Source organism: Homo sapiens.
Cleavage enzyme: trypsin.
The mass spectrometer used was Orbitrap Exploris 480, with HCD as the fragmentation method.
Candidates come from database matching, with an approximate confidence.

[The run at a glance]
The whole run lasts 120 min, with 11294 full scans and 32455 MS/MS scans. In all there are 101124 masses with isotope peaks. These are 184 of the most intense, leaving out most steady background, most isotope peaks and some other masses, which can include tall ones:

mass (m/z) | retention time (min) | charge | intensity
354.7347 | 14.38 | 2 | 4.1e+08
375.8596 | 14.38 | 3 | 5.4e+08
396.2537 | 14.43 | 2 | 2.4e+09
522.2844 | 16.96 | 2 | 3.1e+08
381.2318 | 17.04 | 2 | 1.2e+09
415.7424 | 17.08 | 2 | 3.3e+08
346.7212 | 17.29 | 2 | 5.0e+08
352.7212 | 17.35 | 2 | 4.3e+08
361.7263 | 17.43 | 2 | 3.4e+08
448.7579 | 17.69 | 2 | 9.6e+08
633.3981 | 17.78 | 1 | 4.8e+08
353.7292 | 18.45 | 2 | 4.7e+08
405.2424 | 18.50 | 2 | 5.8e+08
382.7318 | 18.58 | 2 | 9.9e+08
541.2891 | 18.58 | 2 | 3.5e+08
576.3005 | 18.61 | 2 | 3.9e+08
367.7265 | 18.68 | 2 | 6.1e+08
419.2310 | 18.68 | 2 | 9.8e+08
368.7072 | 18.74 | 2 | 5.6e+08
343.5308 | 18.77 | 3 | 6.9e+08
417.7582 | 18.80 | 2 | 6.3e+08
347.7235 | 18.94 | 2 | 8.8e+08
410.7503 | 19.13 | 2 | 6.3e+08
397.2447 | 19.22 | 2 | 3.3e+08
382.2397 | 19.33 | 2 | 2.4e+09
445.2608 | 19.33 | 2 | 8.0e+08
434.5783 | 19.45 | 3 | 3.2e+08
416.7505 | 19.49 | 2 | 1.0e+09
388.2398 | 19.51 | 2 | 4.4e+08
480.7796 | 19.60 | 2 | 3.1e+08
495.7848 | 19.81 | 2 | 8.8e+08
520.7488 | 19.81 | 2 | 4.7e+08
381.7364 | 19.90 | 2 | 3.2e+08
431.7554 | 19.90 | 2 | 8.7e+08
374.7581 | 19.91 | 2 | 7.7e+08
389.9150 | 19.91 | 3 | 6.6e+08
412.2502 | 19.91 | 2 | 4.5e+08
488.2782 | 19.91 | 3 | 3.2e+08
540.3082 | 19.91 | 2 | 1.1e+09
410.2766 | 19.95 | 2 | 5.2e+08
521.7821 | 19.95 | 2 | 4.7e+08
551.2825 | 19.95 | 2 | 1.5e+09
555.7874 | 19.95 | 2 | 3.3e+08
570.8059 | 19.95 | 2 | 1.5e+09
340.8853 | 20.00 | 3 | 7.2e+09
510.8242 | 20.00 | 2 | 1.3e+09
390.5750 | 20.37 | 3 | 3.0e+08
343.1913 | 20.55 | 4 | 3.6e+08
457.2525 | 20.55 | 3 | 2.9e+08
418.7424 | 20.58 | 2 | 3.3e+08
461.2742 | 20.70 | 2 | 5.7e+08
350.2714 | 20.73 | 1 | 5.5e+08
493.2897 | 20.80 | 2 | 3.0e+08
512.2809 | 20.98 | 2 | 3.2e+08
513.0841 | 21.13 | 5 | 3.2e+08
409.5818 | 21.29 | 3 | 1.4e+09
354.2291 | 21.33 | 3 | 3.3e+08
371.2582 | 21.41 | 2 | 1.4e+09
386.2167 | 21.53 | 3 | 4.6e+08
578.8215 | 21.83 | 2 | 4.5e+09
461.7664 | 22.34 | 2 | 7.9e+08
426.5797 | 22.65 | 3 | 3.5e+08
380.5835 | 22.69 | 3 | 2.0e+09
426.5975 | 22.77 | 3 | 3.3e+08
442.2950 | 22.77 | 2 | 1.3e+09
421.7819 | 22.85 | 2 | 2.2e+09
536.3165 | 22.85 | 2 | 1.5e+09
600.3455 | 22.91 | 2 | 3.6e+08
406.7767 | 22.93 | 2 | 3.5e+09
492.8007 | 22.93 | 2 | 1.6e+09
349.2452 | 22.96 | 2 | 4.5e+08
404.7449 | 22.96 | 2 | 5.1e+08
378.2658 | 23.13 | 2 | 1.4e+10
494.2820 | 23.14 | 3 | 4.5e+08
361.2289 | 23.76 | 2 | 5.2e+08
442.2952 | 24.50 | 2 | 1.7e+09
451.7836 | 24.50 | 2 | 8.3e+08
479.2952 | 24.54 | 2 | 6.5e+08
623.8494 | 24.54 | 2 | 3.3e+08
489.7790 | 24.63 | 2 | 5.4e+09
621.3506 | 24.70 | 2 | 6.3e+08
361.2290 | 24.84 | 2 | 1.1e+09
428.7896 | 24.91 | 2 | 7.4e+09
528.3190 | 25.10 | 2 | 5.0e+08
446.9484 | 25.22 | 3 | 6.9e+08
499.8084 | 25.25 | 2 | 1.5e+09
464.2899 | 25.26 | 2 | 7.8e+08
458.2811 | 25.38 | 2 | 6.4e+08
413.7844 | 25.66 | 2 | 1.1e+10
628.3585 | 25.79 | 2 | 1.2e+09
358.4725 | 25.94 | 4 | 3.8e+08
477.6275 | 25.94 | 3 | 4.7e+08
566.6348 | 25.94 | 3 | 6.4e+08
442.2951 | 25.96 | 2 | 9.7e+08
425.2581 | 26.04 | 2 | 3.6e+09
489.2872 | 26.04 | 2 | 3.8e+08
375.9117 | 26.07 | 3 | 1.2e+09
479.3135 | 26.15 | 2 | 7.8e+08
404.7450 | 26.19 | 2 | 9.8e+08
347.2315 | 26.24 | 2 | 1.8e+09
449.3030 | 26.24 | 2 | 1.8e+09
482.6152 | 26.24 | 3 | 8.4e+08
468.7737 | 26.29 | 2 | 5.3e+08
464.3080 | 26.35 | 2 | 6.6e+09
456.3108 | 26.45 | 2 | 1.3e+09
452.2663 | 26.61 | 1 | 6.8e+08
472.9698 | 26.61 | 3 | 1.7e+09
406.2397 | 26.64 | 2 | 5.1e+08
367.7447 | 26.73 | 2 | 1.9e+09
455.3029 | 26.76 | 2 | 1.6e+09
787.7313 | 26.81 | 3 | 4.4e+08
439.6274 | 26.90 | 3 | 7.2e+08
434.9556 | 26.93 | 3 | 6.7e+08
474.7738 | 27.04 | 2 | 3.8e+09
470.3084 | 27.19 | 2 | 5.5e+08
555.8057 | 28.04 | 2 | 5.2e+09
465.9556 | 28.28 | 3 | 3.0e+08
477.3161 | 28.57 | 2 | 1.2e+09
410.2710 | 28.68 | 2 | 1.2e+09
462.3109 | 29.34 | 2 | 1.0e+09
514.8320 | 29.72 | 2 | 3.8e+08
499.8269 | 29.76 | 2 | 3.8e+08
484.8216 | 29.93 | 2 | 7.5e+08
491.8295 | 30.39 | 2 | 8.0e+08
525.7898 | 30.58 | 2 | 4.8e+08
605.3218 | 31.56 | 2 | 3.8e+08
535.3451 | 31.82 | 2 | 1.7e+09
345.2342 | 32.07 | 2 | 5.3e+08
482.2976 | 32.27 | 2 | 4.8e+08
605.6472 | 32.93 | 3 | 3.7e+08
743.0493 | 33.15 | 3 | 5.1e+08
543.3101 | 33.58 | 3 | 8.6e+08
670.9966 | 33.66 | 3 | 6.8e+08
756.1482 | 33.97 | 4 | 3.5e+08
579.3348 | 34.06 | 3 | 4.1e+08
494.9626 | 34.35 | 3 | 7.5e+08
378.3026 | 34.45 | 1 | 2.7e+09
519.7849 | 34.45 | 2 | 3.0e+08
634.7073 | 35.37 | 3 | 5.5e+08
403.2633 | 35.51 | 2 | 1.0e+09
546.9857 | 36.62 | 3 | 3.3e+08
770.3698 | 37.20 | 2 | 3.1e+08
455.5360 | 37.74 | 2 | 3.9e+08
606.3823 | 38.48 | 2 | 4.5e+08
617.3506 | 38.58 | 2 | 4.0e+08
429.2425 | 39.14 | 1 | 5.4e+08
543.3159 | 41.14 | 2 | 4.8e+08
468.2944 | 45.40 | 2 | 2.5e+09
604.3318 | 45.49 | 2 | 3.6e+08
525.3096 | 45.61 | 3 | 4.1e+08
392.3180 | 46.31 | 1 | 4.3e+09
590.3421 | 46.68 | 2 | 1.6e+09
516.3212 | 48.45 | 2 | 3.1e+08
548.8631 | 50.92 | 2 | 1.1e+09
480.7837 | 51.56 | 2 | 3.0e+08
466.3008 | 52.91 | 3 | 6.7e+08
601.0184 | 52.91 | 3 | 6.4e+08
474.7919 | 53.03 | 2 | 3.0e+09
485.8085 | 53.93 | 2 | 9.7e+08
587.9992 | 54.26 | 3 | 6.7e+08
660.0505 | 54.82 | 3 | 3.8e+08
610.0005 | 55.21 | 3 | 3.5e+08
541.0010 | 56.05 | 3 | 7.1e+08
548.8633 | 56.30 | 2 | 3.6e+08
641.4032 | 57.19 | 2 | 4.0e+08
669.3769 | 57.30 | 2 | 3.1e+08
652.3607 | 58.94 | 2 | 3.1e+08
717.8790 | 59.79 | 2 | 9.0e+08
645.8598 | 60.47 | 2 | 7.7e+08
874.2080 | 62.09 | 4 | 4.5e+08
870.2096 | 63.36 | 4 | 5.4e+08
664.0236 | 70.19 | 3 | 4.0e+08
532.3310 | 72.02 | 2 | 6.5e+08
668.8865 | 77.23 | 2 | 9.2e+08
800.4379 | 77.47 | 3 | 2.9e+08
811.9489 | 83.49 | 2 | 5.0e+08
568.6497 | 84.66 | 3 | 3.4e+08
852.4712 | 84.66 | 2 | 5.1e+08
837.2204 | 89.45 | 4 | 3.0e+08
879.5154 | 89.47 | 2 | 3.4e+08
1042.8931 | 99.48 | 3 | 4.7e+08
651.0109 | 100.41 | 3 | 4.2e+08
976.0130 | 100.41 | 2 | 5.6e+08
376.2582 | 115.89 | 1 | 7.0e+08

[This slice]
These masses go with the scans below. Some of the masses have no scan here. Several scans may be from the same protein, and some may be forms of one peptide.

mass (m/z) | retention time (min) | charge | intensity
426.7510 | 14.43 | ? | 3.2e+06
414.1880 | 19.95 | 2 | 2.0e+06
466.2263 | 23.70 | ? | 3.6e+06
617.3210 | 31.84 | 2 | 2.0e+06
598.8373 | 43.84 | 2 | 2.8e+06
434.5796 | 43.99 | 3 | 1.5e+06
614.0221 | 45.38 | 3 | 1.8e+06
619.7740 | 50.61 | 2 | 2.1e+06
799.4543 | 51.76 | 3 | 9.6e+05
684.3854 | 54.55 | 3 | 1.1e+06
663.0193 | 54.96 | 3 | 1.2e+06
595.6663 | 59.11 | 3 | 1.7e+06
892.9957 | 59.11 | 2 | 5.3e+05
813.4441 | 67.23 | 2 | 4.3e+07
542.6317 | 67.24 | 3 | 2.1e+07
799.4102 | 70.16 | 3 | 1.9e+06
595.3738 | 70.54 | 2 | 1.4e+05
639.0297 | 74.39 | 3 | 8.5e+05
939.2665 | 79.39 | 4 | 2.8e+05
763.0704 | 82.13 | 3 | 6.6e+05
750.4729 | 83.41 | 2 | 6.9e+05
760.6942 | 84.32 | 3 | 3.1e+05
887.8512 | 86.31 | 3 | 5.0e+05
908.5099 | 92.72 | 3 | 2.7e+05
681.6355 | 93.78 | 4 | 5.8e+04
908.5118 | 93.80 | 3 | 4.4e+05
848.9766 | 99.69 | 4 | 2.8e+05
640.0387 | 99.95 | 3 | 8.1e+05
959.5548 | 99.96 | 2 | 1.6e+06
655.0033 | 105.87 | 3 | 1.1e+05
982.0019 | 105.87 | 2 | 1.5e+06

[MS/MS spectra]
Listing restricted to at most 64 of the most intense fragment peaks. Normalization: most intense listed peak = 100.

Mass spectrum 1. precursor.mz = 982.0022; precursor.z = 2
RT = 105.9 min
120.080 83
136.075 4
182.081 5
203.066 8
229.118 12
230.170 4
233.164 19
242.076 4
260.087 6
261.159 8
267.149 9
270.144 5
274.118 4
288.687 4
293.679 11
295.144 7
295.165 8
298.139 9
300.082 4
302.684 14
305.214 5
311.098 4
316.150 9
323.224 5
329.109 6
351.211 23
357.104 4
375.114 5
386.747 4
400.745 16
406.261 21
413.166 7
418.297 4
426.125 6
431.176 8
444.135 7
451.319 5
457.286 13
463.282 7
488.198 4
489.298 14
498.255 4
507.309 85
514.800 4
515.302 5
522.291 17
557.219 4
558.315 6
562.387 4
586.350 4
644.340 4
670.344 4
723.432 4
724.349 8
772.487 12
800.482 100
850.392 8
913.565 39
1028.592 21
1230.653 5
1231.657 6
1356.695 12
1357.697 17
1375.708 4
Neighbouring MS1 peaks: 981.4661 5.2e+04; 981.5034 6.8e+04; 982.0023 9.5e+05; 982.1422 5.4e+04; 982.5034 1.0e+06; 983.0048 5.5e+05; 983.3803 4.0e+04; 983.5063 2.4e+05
Rank 1: [TMTpro]-TTPPVLDSDGSFFLY
P(correct): 99%
Protein: Immunoglobulin gamma-1 heavy chain (P0DOX5) (or a close relative)
Fragment assignments:
182.08 y1 +Y
295.17 y2 +L
406.26 b1 +[TMTpro]-T
507.31 b2 +T
800.48 b5 +PPV
913.57 b6 +L
1028.59 b7 +D
1230.65 b9 +SD
489.30 b2-18
586.35 b3-18
1356.70 b11-18
772.49 a5
203.07 int(DS)
229.12 int(LD)
233.16 int(FL-28)
242.08 int(SDG-18)
260.09 int(SDG)
261.16 int(FL)
267.15 int(FF-28)
295.14 int(FF)
298.14 int(LDS-18)
316.15 int(LDS)
375.11 int(DSDG)
431.18 int(LDSD)
522.29 int(PPVLD)
120.08 immonium F
136.08 immonium Y
305.21 tag ion
1231.66 b9+i
1357.70 b11-18+i

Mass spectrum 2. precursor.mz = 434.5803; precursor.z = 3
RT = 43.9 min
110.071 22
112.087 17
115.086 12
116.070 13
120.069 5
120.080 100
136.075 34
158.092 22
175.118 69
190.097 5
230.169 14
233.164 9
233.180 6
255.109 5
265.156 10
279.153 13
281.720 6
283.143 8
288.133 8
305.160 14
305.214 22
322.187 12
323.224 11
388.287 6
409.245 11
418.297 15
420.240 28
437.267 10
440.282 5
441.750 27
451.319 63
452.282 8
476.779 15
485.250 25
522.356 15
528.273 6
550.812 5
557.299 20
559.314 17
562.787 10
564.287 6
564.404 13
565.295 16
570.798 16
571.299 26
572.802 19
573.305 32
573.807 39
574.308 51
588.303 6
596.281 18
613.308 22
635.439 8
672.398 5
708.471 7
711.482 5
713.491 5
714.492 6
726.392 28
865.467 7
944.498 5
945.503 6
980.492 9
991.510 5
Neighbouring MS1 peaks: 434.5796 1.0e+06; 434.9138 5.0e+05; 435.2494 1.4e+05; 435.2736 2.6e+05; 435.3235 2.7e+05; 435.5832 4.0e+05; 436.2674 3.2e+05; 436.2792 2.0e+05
Rank 1: [TMTpro]-DRLQYFR
P(correct): 99%
Protein: Ras GTPase-activating-like protein IQGAP1 (IQGAP1, P46940)
Fragment assignments:
175.12 y1 +R
322.19 y2 +F
485.25 y3 +Y
613.31 y4 +Q
726.39 y5 +L
441.75 y6^2 +R
420.24 b1 +[TMTpro]-D
409.25 b4^2 +RLQ
158.09 y1-17
305.16 y2-17
596.28 y4-17
865.47 y6-17
559.31 b2-17
672.40 b3-17
112.09 immonium R-17
120.08 immonium F
136.08 immonium Y
305.21 tag ion

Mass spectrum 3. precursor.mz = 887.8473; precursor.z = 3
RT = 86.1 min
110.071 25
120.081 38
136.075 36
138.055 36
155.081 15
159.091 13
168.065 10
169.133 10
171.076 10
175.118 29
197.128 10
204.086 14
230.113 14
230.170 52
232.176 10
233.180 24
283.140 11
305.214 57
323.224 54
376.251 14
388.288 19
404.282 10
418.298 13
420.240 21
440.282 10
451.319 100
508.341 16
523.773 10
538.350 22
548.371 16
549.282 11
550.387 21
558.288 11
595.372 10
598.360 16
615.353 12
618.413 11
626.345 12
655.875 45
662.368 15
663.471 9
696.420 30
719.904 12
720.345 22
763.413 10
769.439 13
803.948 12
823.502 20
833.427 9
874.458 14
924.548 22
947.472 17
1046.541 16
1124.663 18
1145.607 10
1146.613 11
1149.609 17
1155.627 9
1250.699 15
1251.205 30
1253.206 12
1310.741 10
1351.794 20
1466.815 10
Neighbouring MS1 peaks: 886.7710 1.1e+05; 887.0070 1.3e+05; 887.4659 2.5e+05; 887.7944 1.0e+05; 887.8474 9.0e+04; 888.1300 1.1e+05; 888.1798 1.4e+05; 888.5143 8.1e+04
Rank 1: [TMTpro]-DELTK[TMTpro]N[Deamidated]QVSLTC[Carbamidomethyl]LVK[TMTpro]
P(correct): 99%
Protein: Immunoglobulin gamma-1 heavy chain (P0DOX5) (or a close relative)
Fragment assignments:
451.32 y1 +K[TMTpro]
550.39 y2 +V
663.47 y3 +L
823.50 y4 +C[Carbamidomethyl]
924.55 y5 +T
1124.66 y7 +SL
1351.79 y9 +QV
1466.82 y10 +N[Deamidated]
420.24 b1 +[TMTpro]-D
549.28 b2 +E
662.37 b3 +L
763.41 b4 +T
598.36 b5^2 +K[TMTpro]
1310.74 b6 +N[Deamidated]
655.88 b6^2
719.90 b7^2 +Q
769.44 b8^2 +V
803.95 b9-18^2
305.21 tag ion

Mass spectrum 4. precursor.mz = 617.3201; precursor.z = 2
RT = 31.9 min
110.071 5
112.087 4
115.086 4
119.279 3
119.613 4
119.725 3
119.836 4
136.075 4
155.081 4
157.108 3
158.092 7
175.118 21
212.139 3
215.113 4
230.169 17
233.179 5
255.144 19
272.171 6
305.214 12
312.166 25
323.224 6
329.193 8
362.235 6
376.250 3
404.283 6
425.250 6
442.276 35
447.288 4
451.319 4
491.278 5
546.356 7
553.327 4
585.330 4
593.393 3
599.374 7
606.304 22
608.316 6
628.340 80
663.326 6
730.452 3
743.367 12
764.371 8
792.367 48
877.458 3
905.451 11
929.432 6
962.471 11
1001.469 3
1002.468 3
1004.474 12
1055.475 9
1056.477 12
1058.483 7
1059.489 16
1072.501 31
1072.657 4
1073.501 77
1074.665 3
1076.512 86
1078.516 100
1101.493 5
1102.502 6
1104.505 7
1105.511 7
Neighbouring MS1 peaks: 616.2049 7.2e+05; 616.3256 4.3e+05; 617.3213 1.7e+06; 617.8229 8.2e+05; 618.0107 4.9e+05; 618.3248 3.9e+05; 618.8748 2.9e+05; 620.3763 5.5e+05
Rank 1: [TMTpro]-GEDGEIGPR
P(correct): 99%
Protein: Collagen alpha-1(XI) chain (COL11A1, P12107)
Fragment assignments:
175.12 y1 +R
272.17 y2 +P
329.19 y3 +G
442.28 y4 +I
628.34 y6 +GE
743.37 y7 +D
362.24 b1 +[TMTpro]-G
491.28 b2 +E
606.30 b3 +D
663.33 b4 +G
792.37 b5 +E
905.45 b6 +I
962.47 b7 +G
157.11 y1-18
158.09 y1-17
255.14 y2-17
312.17 y3-17
425.25 y4-17
764.37 a5
877.46 a6
608.32 precursor-18^2
112.09 immonium R-17
305.21 tag ion

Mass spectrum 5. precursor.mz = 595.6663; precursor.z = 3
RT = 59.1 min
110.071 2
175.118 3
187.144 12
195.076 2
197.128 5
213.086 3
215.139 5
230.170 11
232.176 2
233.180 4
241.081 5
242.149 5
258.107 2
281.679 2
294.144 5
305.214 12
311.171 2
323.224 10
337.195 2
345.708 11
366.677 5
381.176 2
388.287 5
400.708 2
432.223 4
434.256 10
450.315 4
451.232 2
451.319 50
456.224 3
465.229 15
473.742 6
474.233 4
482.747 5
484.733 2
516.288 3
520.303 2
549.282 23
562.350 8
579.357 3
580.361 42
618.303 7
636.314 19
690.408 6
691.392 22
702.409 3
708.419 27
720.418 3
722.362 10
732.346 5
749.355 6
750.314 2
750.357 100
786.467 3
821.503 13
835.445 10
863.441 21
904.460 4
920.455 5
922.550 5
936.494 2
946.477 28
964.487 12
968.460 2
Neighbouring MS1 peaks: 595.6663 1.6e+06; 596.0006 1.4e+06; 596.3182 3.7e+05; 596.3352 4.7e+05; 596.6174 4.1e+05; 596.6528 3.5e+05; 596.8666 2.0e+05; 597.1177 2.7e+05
Rank 1: [TMTpro]-EDSNLTLQEK[TMTpro]
P(correct): 99%
Protein: Ras GTPase-activating-like protein IQGAP1 (IQGAP1, P46940)
Fragment assignments:
451.32 y1 +K[TMTpro]
580.36 y2 +E
708.42 y3 +Q
821.50 y4 +L
922.55 y5 +T
434.26 b1 +[TMTpro]-E
549.28 b2 +D
636.31 b3 +S
750.36 b4 +N
863.44 b5 +L
964.49 b6 +T
562.35 y2-18
281.68 y2-18^2
690.41 y3-18
691.39 y3-17
345.71 y3-18^2
618.30 b3-18
732.35 b4-18
946.48 b6-18
722.36 a4
835.45 a5
936.49 a6
187.14 int(LT-28)
197.13 int(LT-18)
215.14 int(LT)
242.15 int(LQ)
258.11 int(QE)
305.21 tag ion

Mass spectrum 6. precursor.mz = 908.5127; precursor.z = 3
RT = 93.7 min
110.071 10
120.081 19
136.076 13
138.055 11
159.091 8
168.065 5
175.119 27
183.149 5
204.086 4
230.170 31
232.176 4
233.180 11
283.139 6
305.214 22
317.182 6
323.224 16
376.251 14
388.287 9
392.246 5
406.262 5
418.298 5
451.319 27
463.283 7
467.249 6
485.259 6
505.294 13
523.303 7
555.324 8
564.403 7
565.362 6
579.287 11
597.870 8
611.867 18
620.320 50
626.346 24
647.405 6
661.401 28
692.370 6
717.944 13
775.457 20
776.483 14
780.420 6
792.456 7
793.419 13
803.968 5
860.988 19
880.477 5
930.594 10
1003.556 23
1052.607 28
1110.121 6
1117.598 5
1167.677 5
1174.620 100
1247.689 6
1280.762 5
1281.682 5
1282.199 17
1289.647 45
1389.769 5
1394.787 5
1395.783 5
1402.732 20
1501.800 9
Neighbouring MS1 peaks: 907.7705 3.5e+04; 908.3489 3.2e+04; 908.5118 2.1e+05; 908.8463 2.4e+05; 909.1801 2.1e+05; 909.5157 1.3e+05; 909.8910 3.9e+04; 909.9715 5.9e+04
Rank 1: [TMTpro]-AEN[Deamidated]GK[TMTpro]LVIN[Deamidated]GNPITIFQER
P(correct): 99%
Protein: Glyceraldehyde-3-phosphate dehydrogenase (GAPDH, P04406)
Fragment assignments:
175.12 y1 +R
579.29 y4 +FQE
692.37 y5 +I
793.42 y6 +T
1003.56 y8 +PI
1117.60 y9 +N
1174.62 y10 +G
1289.65 y11 +N[Deamidated]
1402.73 y12 +I
1501.80 y13 +V
1052.61 y16^2 +GK[TMTpro]L
1110.12 y17^2 +N[Deamidated]
376.25 b1 +[TMTpro]-A
505.29 b2 +E
620.32 b3 +N[Deamidated]
555.32 b5^2 +GK[TMTpro]
611.87 b6^2 +L
661.40 b7^2 +V
717.94 b8^2 +I
775.46 b9^2 +N[Deamidated]
803.97 b10^2 +G
860.99 b11^2 +N
120.08 immonium F
305.21 tag ion

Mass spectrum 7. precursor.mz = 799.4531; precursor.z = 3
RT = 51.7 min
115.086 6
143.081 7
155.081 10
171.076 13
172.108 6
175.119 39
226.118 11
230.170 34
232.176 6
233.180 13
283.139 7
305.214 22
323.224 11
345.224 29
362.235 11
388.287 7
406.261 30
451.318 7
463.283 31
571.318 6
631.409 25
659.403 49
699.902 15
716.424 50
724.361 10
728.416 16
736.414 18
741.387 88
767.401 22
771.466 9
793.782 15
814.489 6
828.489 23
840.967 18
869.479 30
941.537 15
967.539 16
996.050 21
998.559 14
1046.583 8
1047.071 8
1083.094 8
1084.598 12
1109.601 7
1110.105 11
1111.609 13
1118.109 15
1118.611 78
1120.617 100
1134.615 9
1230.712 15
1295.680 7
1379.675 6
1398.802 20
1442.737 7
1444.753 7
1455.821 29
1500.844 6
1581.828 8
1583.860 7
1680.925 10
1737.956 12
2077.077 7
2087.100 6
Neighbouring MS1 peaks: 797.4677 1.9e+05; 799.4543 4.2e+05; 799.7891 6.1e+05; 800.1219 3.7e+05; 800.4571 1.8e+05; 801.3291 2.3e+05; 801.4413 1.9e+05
Rank 1: [TMTpro]-TGPVGPQGPAGK[TMTpro]P[Oxidation]GPEGLR
P(correct): 75%
Protein: Collagen alpha-1(XI) chain (COL11A1, P12107), if the peptide is right
Fragment assignments:
175.12 y1 +R
345.22 y3 +GL
571.32 y5 +PE
741.39 y7 +P[Oxidation]G
1230.71 y9 +GK[TMTpro]
1398.80 y11 +PA
699.90 y11^2
1455.82 y12 +G
728.42 y12^2
1680.93 y14 +PQ
840.97 y14^2
1737.96 y15 +G
869.48 y15^2
967.54 y17^2 +PV
996.05 y18^2 +G
406.26 b1 +[TMTpro]-T
463.28 b2 +G
659.40 b4 +PV
716.42 b5 +G
941.54 b7 +PQ
998.56 b8 +G
828.49 b12^2
724.36 y7-17
631.41 a4
793.78 precursor-17^3
143.08 int(P[Oxidation]G-28)
155.08 int(GP)
171.08 int(P[Oxidation]G)
226.12 int(PQ)
283.14 int(GPQ)
771.47 int(PAGK[TMTpro]P[Oxidation])
305.21 tag ion

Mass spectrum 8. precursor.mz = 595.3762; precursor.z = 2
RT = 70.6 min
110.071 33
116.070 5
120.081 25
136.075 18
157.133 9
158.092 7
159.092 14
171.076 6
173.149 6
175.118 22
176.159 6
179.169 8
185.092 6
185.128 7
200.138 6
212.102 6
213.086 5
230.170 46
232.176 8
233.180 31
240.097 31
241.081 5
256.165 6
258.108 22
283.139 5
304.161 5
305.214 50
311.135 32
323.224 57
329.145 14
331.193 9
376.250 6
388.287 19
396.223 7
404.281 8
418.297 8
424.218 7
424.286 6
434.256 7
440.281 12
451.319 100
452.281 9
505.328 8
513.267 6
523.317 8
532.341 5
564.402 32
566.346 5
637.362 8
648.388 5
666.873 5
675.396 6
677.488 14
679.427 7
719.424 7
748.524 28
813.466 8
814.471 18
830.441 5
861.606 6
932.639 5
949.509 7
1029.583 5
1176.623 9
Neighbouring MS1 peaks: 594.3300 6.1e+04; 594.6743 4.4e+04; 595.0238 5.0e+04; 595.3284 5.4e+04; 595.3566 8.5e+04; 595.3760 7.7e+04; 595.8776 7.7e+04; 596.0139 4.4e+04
Rank 1: EQAIALLK[TMTpro]
P(correct): 99%
Protein: Tensin-1 (TNS1, Q9HBL0)
Fragment assignments:
451.32 y1 +K[TMTpro]
564.40 y2 +L
677.49 y3 +L
748.52 y4 +A
861.61 y5 +I
932.64 y6 +A
258.11 b2 +EQ
329.15 b3 +A
513.27 b5 +IA
240.10 b2-18
241.08 b2-17
311.14 b3-18
424.22 b4-18
256.17 int(AIA)
305.21 tag ion

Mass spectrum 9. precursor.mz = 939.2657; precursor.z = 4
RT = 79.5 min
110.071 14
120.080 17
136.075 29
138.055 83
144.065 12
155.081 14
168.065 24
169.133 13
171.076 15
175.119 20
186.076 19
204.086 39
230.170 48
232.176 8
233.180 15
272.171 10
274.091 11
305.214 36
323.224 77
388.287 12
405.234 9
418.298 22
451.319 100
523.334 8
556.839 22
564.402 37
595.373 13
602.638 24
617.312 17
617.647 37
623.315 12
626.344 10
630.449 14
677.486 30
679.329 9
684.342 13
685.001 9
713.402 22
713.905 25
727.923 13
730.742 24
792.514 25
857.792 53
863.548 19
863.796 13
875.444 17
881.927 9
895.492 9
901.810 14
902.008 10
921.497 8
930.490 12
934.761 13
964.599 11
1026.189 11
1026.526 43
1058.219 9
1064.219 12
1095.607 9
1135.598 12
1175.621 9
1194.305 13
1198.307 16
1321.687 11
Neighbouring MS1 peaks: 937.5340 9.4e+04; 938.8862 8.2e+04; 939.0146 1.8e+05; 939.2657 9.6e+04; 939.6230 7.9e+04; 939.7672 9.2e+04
Rank 1: [TMTpro]-LVIPNRDPTDESK[TMTpro]DSSGPANSTADLLK[TMTpro] picked at isotope +1
P(correct): 85%
Protein: Tensin-1 (TNS1, Q9HBL0)
Fragment assignments:
451.32 y1 +K[TMTpro]
564.40 y2 +L
677.49 y3 +L
792.51 y4 +D
863.55 y5 +A
964.60 y6 +T
418.30 b1 +[TMTpro]-L
630.45 b3 +VI
556.84 b7^2
713.40 b10^2 +PTD
930.49 b21^3
1026.19 b24^3 +TAD
934.76 precursor-17^4
305.21 tag ion
713.91 b10^2+i
1026.53 b24^3+i

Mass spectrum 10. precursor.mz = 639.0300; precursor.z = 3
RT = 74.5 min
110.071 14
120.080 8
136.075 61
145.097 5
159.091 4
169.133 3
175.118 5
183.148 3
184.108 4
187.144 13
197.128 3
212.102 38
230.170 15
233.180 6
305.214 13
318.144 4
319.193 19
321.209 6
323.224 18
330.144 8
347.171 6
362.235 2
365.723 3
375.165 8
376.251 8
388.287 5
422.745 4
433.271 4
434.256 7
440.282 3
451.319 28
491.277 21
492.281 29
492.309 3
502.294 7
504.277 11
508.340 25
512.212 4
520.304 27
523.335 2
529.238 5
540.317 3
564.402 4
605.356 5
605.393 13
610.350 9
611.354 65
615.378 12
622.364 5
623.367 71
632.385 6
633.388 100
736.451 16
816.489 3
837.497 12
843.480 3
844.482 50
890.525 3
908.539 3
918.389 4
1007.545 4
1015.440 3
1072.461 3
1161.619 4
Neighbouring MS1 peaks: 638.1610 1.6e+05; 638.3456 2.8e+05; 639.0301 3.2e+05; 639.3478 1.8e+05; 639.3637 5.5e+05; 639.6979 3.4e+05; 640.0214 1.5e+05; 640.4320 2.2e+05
Rank 1: [TMTpro]-AGSLPNYATIN[Deamidated]GK[TMTpro]
P(correct): 99%
Protein: Tensin-1 (TNS1, Q9HBL0)
Fragment assignments:
451.32 y1 +K[TMTpro]
508.34 y2 +G
623.37 y3 +N[Deamidated]
736.45 y4 +I
837.50 y5 +T
908.54 y6 +A
376.25 b1 +[TMTpro]-A
433.27 b2 +G
520.30 b3 +S
633.39 b4 +L
844.48 b6 +PN
1007.55 b7 +Y
605.36 y3-18
890.53 y6-18
502.29 b3-18
615.38 b4-18
1161.62 b9-18
492.31 a3
605.39 a4
816.49 a6
184.11 int(PN-28)
212.10 int(PN)
375.17 int(PNY)
136.08 immonium Y
305.21 tag ion

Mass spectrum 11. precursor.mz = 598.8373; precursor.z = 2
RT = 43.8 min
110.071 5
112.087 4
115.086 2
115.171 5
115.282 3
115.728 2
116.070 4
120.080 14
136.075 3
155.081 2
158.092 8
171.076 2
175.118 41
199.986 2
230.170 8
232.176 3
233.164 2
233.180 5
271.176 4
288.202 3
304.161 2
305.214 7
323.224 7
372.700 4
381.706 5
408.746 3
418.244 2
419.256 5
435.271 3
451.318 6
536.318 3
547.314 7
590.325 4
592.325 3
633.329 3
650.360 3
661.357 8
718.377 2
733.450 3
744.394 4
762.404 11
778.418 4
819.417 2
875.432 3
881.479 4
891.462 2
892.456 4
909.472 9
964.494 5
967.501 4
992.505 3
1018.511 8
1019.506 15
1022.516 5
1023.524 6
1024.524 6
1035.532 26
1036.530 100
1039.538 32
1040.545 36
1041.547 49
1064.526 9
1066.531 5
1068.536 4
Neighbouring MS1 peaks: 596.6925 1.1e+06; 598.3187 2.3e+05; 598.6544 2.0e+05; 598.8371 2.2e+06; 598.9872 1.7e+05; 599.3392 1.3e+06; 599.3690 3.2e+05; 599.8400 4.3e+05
Rank 1: [TMTpro]-NQNTFLR
P(correct): 99%
Protein: Eosinophil cationic protein (RNASE3, P12724)
Fragment assignments:
175.12 y1 +R
288.20 y2 +L
435.27 y3 +F
536.32 y4 +T
650.36 y5 +N
778.42 y6 +Q
419.26 b1 +[TMTpro]-N
547.31 b2 +Q
661.36 b3 +N
762.40 b4 +T
909.47 b5 +F
158.09 y1-17
271.18 y2-17
418.24 y3-17
633.33 y5-17
744.39 b4-18
891.46 b5-18
881.48 a5
590.33 precursor-17^2
112.09 immonium R-17
120.08 immonium F
305.21 tag ion

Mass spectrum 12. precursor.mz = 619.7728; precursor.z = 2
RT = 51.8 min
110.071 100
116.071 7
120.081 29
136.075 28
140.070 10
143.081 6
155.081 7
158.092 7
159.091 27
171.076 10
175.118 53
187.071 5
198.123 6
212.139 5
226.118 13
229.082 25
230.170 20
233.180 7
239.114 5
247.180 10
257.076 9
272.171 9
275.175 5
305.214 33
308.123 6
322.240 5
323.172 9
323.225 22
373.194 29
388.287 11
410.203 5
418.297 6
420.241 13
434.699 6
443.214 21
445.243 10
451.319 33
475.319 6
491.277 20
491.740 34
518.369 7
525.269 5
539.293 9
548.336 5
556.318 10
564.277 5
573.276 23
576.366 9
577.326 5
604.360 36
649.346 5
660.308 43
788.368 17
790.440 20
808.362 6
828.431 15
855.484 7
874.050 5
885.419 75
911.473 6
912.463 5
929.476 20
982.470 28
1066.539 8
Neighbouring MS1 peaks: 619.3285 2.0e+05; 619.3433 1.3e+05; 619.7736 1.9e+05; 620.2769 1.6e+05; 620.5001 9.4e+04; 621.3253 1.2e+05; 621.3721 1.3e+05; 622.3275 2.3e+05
Rank 1: unassigned

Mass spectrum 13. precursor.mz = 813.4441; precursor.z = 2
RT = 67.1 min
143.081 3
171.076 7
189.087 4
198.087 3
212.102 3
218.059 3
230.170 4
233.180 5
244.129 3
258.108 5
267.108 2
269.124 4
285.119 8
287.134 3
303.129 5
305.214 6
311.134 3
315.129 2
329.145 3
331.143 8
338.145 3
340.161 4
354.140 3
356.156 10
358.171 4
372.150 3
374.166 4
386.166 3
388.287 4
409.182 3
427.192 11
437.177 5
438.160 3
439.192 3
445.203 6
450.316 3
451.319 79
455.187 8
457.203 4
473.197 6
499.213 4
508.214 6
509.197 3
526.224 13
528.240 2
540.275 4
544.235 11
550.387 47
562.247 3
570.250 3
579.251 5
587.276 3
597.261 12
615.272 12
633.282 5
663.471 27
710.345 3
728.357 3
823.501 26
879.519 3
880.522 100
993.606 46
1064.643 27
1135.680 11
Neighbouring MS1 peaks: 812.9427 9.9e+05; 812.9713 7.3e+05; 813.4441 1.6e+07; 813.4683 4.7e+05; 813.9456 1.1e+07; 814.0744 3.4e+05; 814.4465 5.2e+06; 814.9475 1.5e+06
Rank 1: STSGGTAALGC[Carbamidomethyl]LVK[TMTpro]
P(correct): 99%
Protein: Immunoglobulin gamma-1 heavy chain (P0DOX5) (or a close relative)
Fragment assignments:
451.32 y1 +K[TMTpro]
550.39 y2 +V
663.47 y3 +L
823.50 y4 +C[Carbamidomethyl]
880.52 y5 +G
993.61 y6 +L
1064.64 y7 +A
1135.68 y8 +A
189.09 b2 +ST
562.25 b7
633.28 b8 +A
171.08 b2-18
258.11 b3-18
315.13 b4-18
372.15 b5-18
473.20 b6-18
544.24 b7-18
615.27 b8-18
728.36 b9-18
143.08 int(AA)
218.06 int(GC[Carbamidomethyl])
244.13 int(TAA)
287.13 int(GGTA)
303.13 int(TSGG)
331.14 int(LGC[Carbamidomethyl])
305.21 tag ion

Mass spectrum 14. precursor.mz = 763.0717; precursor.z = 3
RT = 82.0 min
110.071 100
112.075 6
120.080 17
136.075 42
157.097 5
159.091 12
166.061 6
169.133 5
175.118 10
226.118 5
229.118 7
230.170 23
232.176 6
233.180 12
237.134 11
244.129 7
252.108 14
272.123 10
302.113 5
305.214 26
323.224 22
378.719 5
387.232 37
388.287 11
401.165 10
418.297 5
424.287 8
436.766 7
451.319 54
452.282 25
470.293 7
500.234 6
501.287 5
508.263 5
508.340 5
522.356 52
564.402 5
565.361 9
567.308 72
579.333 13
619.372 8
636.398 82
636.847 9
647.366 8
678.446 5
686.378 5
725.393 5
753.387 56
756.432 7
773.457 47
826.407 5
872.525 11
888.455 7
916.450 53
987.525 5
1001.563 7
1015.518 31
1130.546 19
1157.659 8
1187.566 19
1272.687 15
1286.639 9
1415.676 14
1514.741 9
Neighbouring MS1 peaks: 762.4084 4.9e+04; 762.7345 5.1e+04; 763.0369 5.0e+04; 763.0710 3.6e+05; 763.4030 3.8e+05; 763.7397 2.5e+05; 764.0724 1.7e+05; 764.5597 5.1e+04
Rank 1: [TMTpro]-FN[Deamidated]WYVDGVEVHNAK[TMTpro]
P(correct): 99%
Protein: Immunoglobulin gamma-1 heavy chain (P0DOX5) (or a close relative)
Fragment assignments:
451.32 y1 +K[TMTpro]
522.36 y2 +A
636.40 y3 +N
773.46 y4 +H
387.23 y4^2
872.53 y5 +V
436.77 y5^2
1001.56 y6 +E
501.29 y6^2
1157.66 y8 +GV
579.33 y8^2
1272.69 y9 +D
636.85 y9^2
686.38 y10^2 +V
452.28 b1 +[TMTpro]-F
567.31 b2 +N[Deamidated]
753.39 b3 +W
916.45 b4 +Y
1015.52 b5 +V
1130.55 b6 +D
1187.57 b7 +G
1286.64 b8 +V
1415.68 b9 +E
1514.74 b10 +V
826.41 b11^2 +H
619.37 y3-17
756.43 y4-17
378.72 y4-17^2
424.29 a1
725.39 a3
888.46 a4
987.53 a5
157.10 int(GV)
229.12 int(VE)
237.13 int(VH)
252.11 int(HN)
272.12 int(VDG)
302.11 int(N[Deamidated]W)
401.17 int(DGVE)
110.07 immonium H
120.08 immonium F
136.08 immonium Y
159.09 immonium W
305.21 tag ion

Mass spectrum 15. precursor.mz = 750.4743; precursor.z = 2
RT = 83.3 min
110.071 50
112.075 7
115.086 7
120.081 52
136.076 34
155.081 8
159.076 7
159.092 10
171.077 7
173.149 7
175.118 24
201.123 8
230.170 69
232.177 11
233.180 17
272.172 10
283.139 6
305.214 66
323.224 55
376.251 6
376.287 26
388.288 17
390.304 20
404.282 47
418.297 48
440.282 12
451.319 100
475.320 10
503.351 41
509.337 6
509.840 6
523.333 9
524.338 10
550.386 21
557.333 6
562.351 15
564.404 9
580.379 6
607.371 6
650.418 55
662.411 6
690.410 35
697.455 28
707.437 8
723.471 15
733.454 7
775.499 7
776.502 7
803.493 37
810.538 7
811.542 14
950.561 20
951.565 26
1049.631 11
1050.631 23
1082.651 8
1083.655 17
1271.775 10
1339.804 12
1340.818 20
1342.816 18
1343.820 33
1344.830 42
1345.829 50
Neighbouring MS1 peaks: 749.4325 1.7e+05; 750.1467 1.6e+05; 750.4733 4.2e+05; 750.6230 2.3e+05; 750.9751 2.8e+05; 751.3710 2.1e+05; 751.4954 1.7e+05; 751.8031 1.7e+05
Rank 1: [TMTpro]-LGSQIFVK[TMTpro]
P(correct): 99%
Protein: Tight junction protein 2 (TJP2, Q9UDY2)
Fragment assignments:
451.32 y1 +K[TMTpro]
550.39 y2 +V
697.46 y3 +F
810.54 y4 +I
1082.65 y7 +GSQ
418.30 b1 +[TMTpro]-L
475.32 b2 +G
562.35 b3 +S
690.41 b4 +Q
803.49 b5 +I
950.56 b6 +F
1049.63 b7 +V
390.30 a1
662.41 a4
775.50 a5
120.08 immonium F
305.21 tag ion
776.50 a5+i

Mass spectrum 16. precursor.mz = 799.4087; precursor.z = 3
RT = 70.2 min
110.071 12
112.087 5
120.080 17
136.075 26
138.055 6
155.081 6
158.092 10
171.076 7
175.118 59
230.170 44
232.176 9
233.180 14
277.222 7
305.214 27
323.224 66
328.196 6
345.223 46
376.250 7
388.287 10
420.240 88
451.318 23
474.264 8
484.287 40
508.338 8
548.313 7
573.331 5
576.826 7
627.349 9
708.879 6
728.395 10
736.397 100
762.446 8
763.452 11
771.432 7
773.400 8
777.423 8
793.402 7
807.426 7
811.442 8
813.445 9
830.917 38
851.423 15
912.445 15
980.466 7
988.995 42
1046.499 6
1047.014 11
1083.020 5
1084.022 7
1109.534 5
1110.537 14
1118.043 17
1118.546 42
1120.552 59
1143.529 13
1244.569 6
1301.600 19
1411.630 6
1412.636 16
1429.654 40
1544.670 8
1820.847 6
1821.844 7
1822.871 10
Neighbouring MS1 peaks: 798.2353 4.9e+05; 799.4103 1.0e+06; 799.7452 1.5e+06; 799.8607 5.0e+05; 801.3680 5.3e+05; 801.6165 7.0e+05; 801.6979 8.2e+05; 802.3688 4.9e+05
Rank 1: [TMTpro]-N[Deamidated]K[TMTpro]DQGTYEDYVEGLR
P(correct): 99%
Protein: Myosin light polypeptide 6 (MYL6, P60660)
Fragment assignments:
175.12 y1 +R
345.22 y3 +GL
474.26 y4 +E
573.33 y5 +V
736.40 y6 +Y
851.42 y7 +D
980.47 y8 +E
1143.53 y9 +Y
1244.57 y10 +T
1301.60 y11 +G
1429.65 y12 +Q
1544.67 y13 +D
989.00 y14^2 +K[TMTpro]
420.24 b1 +[TMTpro]-N[Deamidated]
484.29 b3^2 +K[TMTpro]D
548.31 b4^2 +Q
576.83 b5^2 +G
627.35 b6^2 +T
708.88 b7^2 +Y
773.40 b8^2 +E
830.92 b9^2 +D
912.45 b10^2 +Y
158.09 y1-17
328.20 y3-17
1411.63 y12-18
1412.64 y12-17
1046.50 b13-17^2
793.40 precursor-18^3
112.09 immonium R-17
136.08 immonium Y
305.21 tag ion

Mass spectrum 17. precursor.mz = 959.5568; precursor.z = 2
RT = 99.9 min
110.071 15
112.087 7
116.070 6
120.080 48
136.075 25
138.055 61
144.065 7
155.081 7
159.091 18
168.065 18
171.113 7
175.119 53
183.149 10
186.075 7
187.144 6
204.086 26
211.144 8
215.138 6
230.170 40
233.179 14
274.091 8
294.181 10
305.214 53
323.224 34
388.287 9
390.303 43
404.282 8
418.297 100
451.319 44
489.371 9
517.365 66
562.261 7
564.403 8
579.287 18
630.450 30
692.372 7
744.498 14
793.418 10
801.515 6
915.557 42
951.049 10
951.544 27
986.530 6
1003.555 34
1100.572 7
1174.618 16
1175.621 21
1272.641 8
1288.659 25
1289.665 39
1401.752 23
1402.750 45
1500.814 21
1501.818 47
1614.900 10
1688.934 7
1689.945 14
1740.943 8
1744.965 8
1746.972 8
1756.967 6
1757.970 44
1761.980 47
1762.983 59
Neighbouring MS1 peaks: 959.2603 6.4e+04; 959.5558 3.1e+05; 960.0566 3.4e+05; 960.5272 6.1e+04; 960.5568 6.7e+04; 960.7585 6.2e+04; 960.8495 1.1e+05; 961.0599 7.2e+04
Against scan 6, this peptide measures about 805.42 Da lighter. Recurring here: that scan's y1, y4, y5, y6, y8 and y10.
Rank 1: [TMTpro]-LVINGNPITIFQER
P(correct): 99%
Protein: Glyceraldehyde-3-phosphate dehydrogenase (GAPDH, P04406)
Fragment assignments:
175.12 y1 +R
579.29 y4 +FQE
692.37 y5 +I
793.42 y6 +T
1003.56 y8 +PI
1174.62 y10 +GN
1288.66 y11 +N
1401.75 y12 +I
1500.81 y13 +V
418.30 b1 +[TMTpro]-L
517.37 b2 +V
630.45 b3 +I
744.50 b4 +N
801.52 b5 +G
915.56 b6 +N
562.26 y4-17
986.53 y8-17
1100.57 y9-17
390.30 a1
489.37 a2
951.05 precursor-17^2
183.15 int(PI-28)
187.14 int(IT-28)
211.14 int(PI)
215.14 int(IT)
112.09 immonium R-17
120.08 immonium F
305.21 tag ion
1175.62 y10+i
1289.67 y11+i

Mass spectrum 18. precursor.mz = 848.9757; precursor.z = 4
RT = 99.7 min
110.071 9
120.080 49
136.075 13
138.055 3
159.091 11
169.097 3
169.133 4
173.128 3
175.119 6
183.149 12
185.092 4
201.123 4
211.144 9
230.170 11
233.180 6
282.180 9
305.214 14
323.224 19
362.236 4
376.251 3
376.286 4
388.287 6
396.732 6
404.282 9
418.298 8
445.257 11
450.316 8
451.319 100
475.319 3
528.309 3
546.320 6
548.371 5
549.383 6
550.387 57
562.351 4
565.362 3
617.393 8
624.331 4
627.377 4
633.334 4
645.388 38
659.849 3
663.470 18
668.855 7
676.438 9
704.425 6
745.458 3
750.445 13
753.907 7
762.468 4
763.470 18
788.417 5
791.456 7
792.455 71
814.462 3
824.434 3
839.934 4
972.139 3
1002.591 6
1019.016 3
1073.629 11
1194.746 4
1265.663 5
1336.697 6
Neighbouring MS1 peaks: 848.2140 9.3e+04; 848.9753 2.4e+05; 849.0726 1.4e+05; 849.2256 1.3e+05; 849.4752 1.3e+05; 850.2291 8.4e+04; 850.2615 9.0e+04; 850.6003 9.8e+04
Rank 1: [TMTpro]-GPSVFPLAPSSK[TMTpro]STSGGTAALGC[Trioxidation]LVK[TMTpro]
P(correct): 35%
Protein: Immunoglobulin gamma-1 heavy chain (P0DOX5) (or a close relative), if the peptide is right
Fragment assignments:
451.32 y1 +K[TMTpro]
550.39 y2 +V
663.47 y3 +L
814.46 y4 +C[Trioxidation]
528.31 y7^2 +ALG
362.24 b1 +[TMTpro]-G
546.32 b3 +PS
645.39 b4 +V
792.46 b5 +F
1002.59 b7 +PL
1073.63 b8 +A
627.38 b4-18
617.39 a4
169.10 int(AP)
183.15 int(PL-28)
185.09 int(PS)
211.14 int(PL)
282.18 int(PLA)
704.43 int(PSSK[TMTpro])
791.46 int(PSSK[TMTpro]S)
120.08 immonium F
305.21 tag ion

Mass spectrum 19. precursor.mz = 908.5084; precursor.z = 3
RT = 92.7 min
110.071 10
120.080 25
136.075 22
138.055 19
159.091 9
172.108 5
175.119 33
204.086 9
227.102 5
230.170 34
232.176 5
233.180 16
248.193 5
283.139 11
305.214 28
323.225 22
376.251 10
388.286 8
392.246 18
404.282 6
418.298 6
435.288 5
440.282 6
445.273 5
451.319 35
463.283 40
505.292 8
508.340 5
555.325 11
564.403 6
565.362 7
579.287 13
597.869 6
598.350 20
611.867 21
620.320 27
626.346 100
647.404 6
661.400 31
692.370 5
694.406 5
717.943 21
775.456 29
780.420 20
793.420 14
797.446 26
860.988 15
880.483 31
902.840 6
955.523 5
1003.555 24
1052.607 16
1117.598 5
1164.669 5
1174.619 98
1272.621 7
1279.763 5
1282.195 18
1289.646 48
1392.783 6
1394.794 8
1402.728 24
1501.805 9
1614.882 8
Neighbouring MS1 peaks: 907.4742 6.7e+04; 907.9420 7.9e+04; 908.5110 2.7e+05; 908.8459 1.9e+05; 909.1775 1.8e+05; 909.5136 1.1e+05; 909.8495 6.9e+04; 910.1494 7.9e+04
Same precursor as scan 6. Recurring here: scan 6's y6, y8, y9, y10, y11, y12, y13 and y16^2.
Rank 1: [TMTpro]-AEN[Deamidated]GK[TMTpro]LVIN[Deamidated]GNPITIFQER
P(correct): 99%
Protein: Glyceraldehyde-3-phosphate dehydrogenase (GAPDH, P04406)
Fragment assignments:
175.12 y1 +R
579.29 y4 +FQE
692.37 y5 +I
793.42 y6 +T
1003.56 y8 +PI
1117.60 y9 +N
1174.62 y10 +G
1289.65 y11 +N[Deamidated]
1402.73 y12 +I
1501.81 y13 +V
1614.88 y14 +L
1052.61 y16^2 +GK[TMTpro]
376.25 b1 +[TMTpro]-A
505.29 b2 +E
620.32 b3 +N[Deamidated]
555.33 b5^2 +GK[TMTpro]
611.87 b6^2 +L
661.40 b7^2 +V
717.94 b8^2 +I
775.46 b9^2 +N[Deamidated]
860.99 b11^2 +GN
1272.62 y11-17
902.84 precursor-17^3
120.08 immonium F
305.21 tag ion

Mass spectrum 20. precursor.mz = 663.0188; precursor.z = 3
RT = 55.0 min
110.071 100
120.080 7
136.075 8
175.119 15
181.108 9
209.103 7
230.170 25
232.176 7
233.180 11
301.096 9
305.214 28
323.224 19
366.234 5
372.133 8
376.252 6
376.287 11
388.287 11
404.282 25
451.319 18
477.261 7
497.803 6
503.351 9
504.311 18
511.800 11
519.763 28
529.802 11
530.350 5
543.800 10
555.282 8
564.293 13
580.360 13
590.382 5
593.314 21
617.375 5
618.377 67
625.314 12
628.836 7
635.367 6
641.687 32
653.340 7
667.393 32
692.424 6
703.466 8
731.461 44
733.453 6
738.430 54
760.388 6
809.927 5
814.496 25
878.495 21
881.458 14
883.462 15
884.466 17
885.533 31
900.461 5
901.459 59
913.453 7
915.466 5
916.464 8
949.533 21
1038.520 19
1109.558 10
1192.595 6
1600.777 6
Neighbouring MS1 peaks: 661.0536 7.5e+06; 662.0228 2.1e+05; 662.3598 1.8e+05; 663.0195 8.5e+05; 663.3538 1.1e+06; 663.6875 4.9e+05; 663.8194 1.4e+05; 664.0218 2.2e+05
Rank 1: [TMTpro]-VVDLM[Oxidation]AHM[Dioxidation]ASK[TMTpro]E
P(correct): 90%
Protein: Glyceraldehyde-3-phosphate dehydrogenase (GAPDH, P04406)
Fragment assignments:
580.36 y2 +K[TMTpro]E
667.39 y3 +S
738.43 y4 +A
901.46 y5 +M[Dioxidation]
1038.52 y6 +H
519.76 y6^2
1109.56 y7 +A
555.28 y7^2
404.28 b1 +[TMTpro]-V
503.35 b2 +V
618.38 b3 +D
731.46 b4 +L
878.50 b5 +M[Oxidation]
949.53 b6 +A
543.80 b7^2 +H
625.31 b8^2 +M[Dioxidation]
1192.60 y8-64
814.50 b5-64
885.53 b6-64
376.29 a1
590.38 a3
703.47 a4
641.69 precursor-64^3
181.11 int(AH-28)
209.10 int(AH)
301.10 int(HM[Dioxidation])
372.13 int(AHM[Dioxidation])
110.07 immonium H
305.21 tag ion

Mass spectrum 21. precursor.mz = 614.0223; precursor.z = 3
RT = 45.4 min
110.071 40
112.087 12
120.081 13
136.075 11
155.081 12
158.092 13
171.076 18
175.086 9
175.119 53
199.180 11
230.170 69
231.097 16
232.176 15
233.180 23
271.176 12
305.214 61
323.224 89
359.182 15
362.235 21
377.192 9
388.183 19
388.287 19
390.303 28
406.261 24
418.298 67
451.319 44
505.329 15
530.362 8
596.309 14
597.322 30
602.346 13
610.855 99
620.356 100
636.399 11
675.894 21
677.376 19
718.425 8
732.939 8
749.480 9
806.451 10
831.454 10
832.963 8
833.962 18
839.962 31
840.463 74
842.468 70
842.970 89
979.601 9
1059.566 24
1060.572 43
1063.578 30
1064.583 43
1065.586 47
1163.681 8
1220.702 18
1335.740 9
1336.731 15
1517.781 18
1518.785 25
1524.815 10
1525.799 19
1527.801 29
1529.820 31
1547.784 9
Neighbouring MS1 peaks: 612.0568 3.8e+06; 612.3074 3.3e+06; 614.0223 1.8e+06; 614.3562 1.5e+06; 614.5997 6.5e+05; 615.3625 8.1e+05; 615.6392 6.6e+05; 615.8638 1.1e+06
Rank 1: [TMTpro]-TVDGPSGK[TMTpro]LW[Oxidation]R
P(correct): 90%
Protein: Glyceraldehyde-3-phosphate dehydrogenase (GAPDH, P04406)
Fragment assignments:
175.12 y1 +R
377.19 y2 +W[Oxidation]
979.60 y5 +GK[TMTpro]L
1163.68 y7 +PS
1220.70 y8 +G
610.86 y8^2
1335.74 y9 +D
406.26 b1 +[TMTpro]-T
505.33 b2 +V
620.36 b3 +D
677.38 b4 +G
675.89 b8^2
158.09 y1-17
359.18 y2-18
602.35 b3-18
112.09 immonium R-17
305.21 tag ion

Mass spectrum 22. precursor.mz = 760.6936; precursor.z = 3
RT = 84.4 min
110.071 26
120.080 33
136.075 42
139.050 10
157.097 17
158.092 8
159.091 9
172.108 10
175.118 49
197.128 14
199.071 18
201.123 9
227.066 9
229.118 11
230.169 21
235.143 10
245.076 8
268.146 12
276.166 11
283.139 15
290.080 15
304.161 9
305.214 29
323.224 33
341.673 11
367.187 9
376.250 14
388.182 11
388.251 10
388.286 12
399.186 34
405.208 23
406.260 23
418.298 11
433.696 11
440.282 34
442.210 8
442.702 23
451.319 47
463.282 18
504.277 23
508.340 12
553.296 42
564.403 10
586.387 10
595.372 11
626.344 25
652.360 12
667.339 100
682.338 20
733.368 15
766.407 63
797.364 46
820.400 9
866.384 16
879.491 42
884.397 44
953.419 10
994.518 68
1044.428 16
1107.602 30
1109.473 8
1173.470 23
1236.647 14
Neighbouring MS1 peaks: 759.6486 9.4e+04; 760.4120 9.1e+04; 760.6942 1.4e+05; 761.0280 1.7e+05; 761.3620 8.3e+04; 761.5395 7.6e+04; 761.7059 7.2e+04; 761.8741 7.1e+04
Rank 1: [TMTpro]-TM[Oxidation]EDSC[Carbamidomethyl]ELDLVYVTER
P(correct): 99%
Protein: Tensin-1 (TNS1, Q9HBL0)
Fragment assignments:
175.12 y1 +R
304.16 y2 +E
405.21 y3 +T
504.28 y4 +V
667.34 y5 +Y
766.41 y6 +V
879.49 y7 +L
994.52 y8 +D
1107.60 y9 +L
1236.65 y10 +E
406.26 b1 +[TMTpro]-T
553.30 b2 +M[Oxidation]
682.34 b3 +E
797.36 b4 +D
884.40 b5 +S
1044.43 b6 +C[Carbamidomethyl]
1173.47 b7 +E
158.09 y1-17
388.18 y3-17
733.37 b4-64
820.40 b5-64
866.38 b5-18
1109.47 b7-64
201.12 int(VT)
227.07 int(ED-18)
229.12 int(LD)
245.08 int(ED)
290.08 int(C[Carbamidomethyl]E)
136.08 immonium Y
305.21 tag ion

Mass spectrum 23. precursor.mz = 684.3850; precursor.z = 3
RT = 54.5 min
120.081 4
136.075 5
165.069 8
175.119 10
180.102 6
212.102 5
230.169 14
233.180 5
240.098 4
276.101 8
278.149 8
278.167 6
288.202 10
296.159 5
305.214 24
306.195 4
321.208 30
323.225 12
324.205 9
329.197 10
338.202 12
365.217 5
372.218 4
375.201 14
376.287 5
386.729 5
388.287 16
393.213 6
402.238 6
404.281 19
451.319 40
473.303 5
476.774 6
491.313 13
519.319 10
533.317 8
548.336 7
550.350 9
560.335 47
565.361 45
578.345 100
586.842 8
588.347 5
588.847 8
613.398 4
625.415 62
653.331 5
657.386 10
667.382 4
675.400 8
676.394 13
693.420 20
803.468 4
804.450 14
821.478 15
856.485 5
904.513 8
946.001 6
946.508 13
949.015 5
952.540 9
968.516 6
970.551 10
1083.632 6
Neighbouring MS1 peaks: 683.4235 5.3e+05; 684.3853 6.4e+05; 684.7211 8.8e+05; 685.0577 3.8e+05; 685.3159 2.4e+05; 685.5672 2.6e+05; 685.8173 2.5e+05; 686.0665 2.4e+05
Rank 1: [TMTpro]-VSSPPPTIM[Oxidation]QQNK[TMTpro]
P(correct): 99%
Protein: Tensin-1 (TNS1, Q9HBL0)
Fragment assignments:
451.32 y1 +K[TMTpro]
565.36 y2 +N
693.42 y3 +Q
821.48 y4 +Q
968.52 y5 +M[Oxidation]
404.28 b1 +[TMTpro]-V
491.31 b2 +S
578.35 b3 +S
675.40 b4 +P
970.55 b7 +PPT
1083.63 b8 +I
548.34 y2-17
676.39 y3-17
803.47 y4-18
804.45 y4-17
904.51 y5-64
473.30 b2-18
560.34 b3-18
657.39 b4-18
952.54 b7-18
376.29 a1
550.35 a3
276.10 int(M[Oxidation]Q)
278.15 int(PPT-18)
296.16 int(PPT)
393.21 int(PPPT)
653.33 int(PPPTIM[Oxidation])
305.21 tag ion

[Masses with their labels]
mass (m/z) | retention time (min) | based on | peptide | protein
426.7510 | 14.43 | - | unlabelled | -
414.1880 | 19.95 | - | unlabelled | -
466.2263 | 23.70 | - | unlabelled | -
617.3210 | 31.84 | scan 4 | [TMTpro]-GEDGEIGPR | COL11A1
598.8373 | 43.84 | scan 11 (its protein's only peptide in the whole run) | [TMTpro]-NQNTFLR | RNASE3 (rests on one peptide)
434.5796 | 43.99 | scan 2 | [TMTpro]-DRLQYFR | IQGAP1
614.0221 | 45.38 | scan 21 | [TMTpro]-TVDGPSGK[TMTpro]LW[Oxidation]R | GAPDH
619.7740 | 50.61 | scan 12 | unlabelled | -
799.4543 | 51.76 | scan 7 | [TMTpro]-TGPVGPQGPAGK[TMTpro]P[Oxidation]GPEGLR (uncertain) | COL11A1, if the peptide is right
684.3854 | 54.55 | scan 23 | [TMTpro]-VSSPPPTIM[Oxidation]QQNK[TMTpro] | TNS1
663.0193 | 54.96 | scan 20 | [TMTpro]-VVDLM[Oxidation]AHM[Dioxidation]ASK[TMTpro]E | GAPDH
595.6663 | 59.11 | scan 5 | [TMTpro]-EDSNLTLQEK[TMTpro] | IQGAP1
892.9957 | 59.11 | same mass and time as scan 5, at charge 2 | [TMTpro]-EDSNLTLQEK[TMTpro] | IQGAP1
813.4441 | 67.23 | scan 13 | STSGGTAALGC[Carbamidomethyl]LVK[TMTpro] | Immunoglobulin gamma-1 heavy chain (P0DOX5) (or a close relative)
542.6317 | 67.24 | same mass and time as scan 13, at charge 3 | STSGGTAALGC[Carbamidomethyl]LVK[TMTpro] | Immunoglobulin gamma-1 heavy chain (P0DOX5) (or a close relative)
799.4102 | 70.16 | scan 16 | [TMTpro]-N[Deamidated]K[TMTpro]DQGTYEDYVEGLR | MYL6
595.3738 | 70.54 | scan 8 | EQAIALLK[TMTpro] | TNS1
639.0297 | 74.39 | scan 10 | [TMTpro]-AGSLPNYATIN[Deamidated]GK[TMTpro] | TNS1
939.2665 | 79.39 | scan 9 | [TMTpro]-LVIPNRDPTDESK[TMTpro]DSSGPANSTADLLK[TMTpro] picked at isotope +1 | TNS1
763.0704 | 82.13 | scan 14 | [TMTpro]-FN[Deamidated]WYVDGVEVHNAK[TMTpro] | Immunoglobulin gamma-1 heavy chain (P0DOX5) (or a close relative)
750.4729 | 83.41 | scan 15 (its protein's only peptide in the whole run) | [TMTpro]-LGSQIFVK[TMTpro] | TJP2 (rests on one peptide)
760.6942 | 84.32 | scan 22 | [TMTpro]-TM[Oxidation]EDSC[Carbamidomethyl]ELDLVYVTER | TNS1
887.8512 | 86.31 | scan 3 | [TMTpro]-DELTK[TMTpro]N[Deamidated]QVSLTC[Carbamidomethyl]LVK[TMTpro] | Immunoglobulin gamma-1 heavy chain (P0DOX5) (or a close relative)
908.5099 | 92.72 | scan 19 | [TMTpro]-AEN[Deamidated]GK[TMTpro]LVIN[Deamidated]GNPITIFQER | GAPDH
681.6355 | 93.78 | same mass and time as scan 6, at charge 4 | [TMTpro]-AEN[Deamidated]GK[TMTpro]LVIN[Deamidated]GNPITIFQER | GAPDH
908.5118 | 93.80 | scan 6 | [TMTpro]-AEN[Deamidated]GK[TMTpro]LVIN[Deamidated]GNPITIFQER | GAPDH
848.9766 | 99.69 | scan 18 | [TMTpro]-GPSVFPLAPSSK[TMTpro]STSGGTAALGC[Trioxidation]LVK[TMTpro] (only a guess) | Immunoglobulin gamma-1 heavy chain (P0DOX5) (or a close relative), if the peptide is right
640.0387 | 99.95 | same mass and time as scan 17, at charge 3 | [TMTpro]-LVINGNPITIFQER | GAPDH
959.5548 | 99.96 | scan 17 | [TMTpro]-LVINGNPITIFQER | GAPDH
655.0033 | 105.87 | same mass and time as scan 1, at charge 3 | [TMTpro]-TTPPVLDSDGSFFLY | Immunoglobulin gamma-1 heavy chain (P0DOX5) (or a close relative)
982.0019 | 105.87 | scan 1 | [TMTpro]-TTPPVLDSDGSFFLY | Immunoglobulin gamma-1 heavy chain (P0DOX5) (or a close relative)

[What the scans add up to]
- Scans 1, 3, 13 and 14: 4 peptides of Immunoglobulin gamma-1 heavy chain (P0DOX5). These scans cover residues 136-149, 277-290, 358-372 and 395-409 of its 449 residues. Each could also come from a close relative. Scan 18 may belong here too.
- Scans 2 and 5: 2 peptides of Ras GTPase-activating-like protein IQGAP1 (IQGAP1, P46940). These scans cover residues 827-833 and 1446-1455 of its 1657 residues.
- Scans 6, 17, 19, 20 and 21: 4 peptides of Glyceraldehyde-3-phosphate dehydrogenase (GAPDH, P04406). These scans cover residues 62-80, 187-197 and 324-335 of its 335 residues.
- Scans 8, 9, 10, 22 and 23: 5 peptides of Tensin-1 (TNS1, Q9HBL0). These scans cover residues 131-146, 1502-1514, 1575-1582, 1607-1619 and 1672-1698 of its 1839 residues.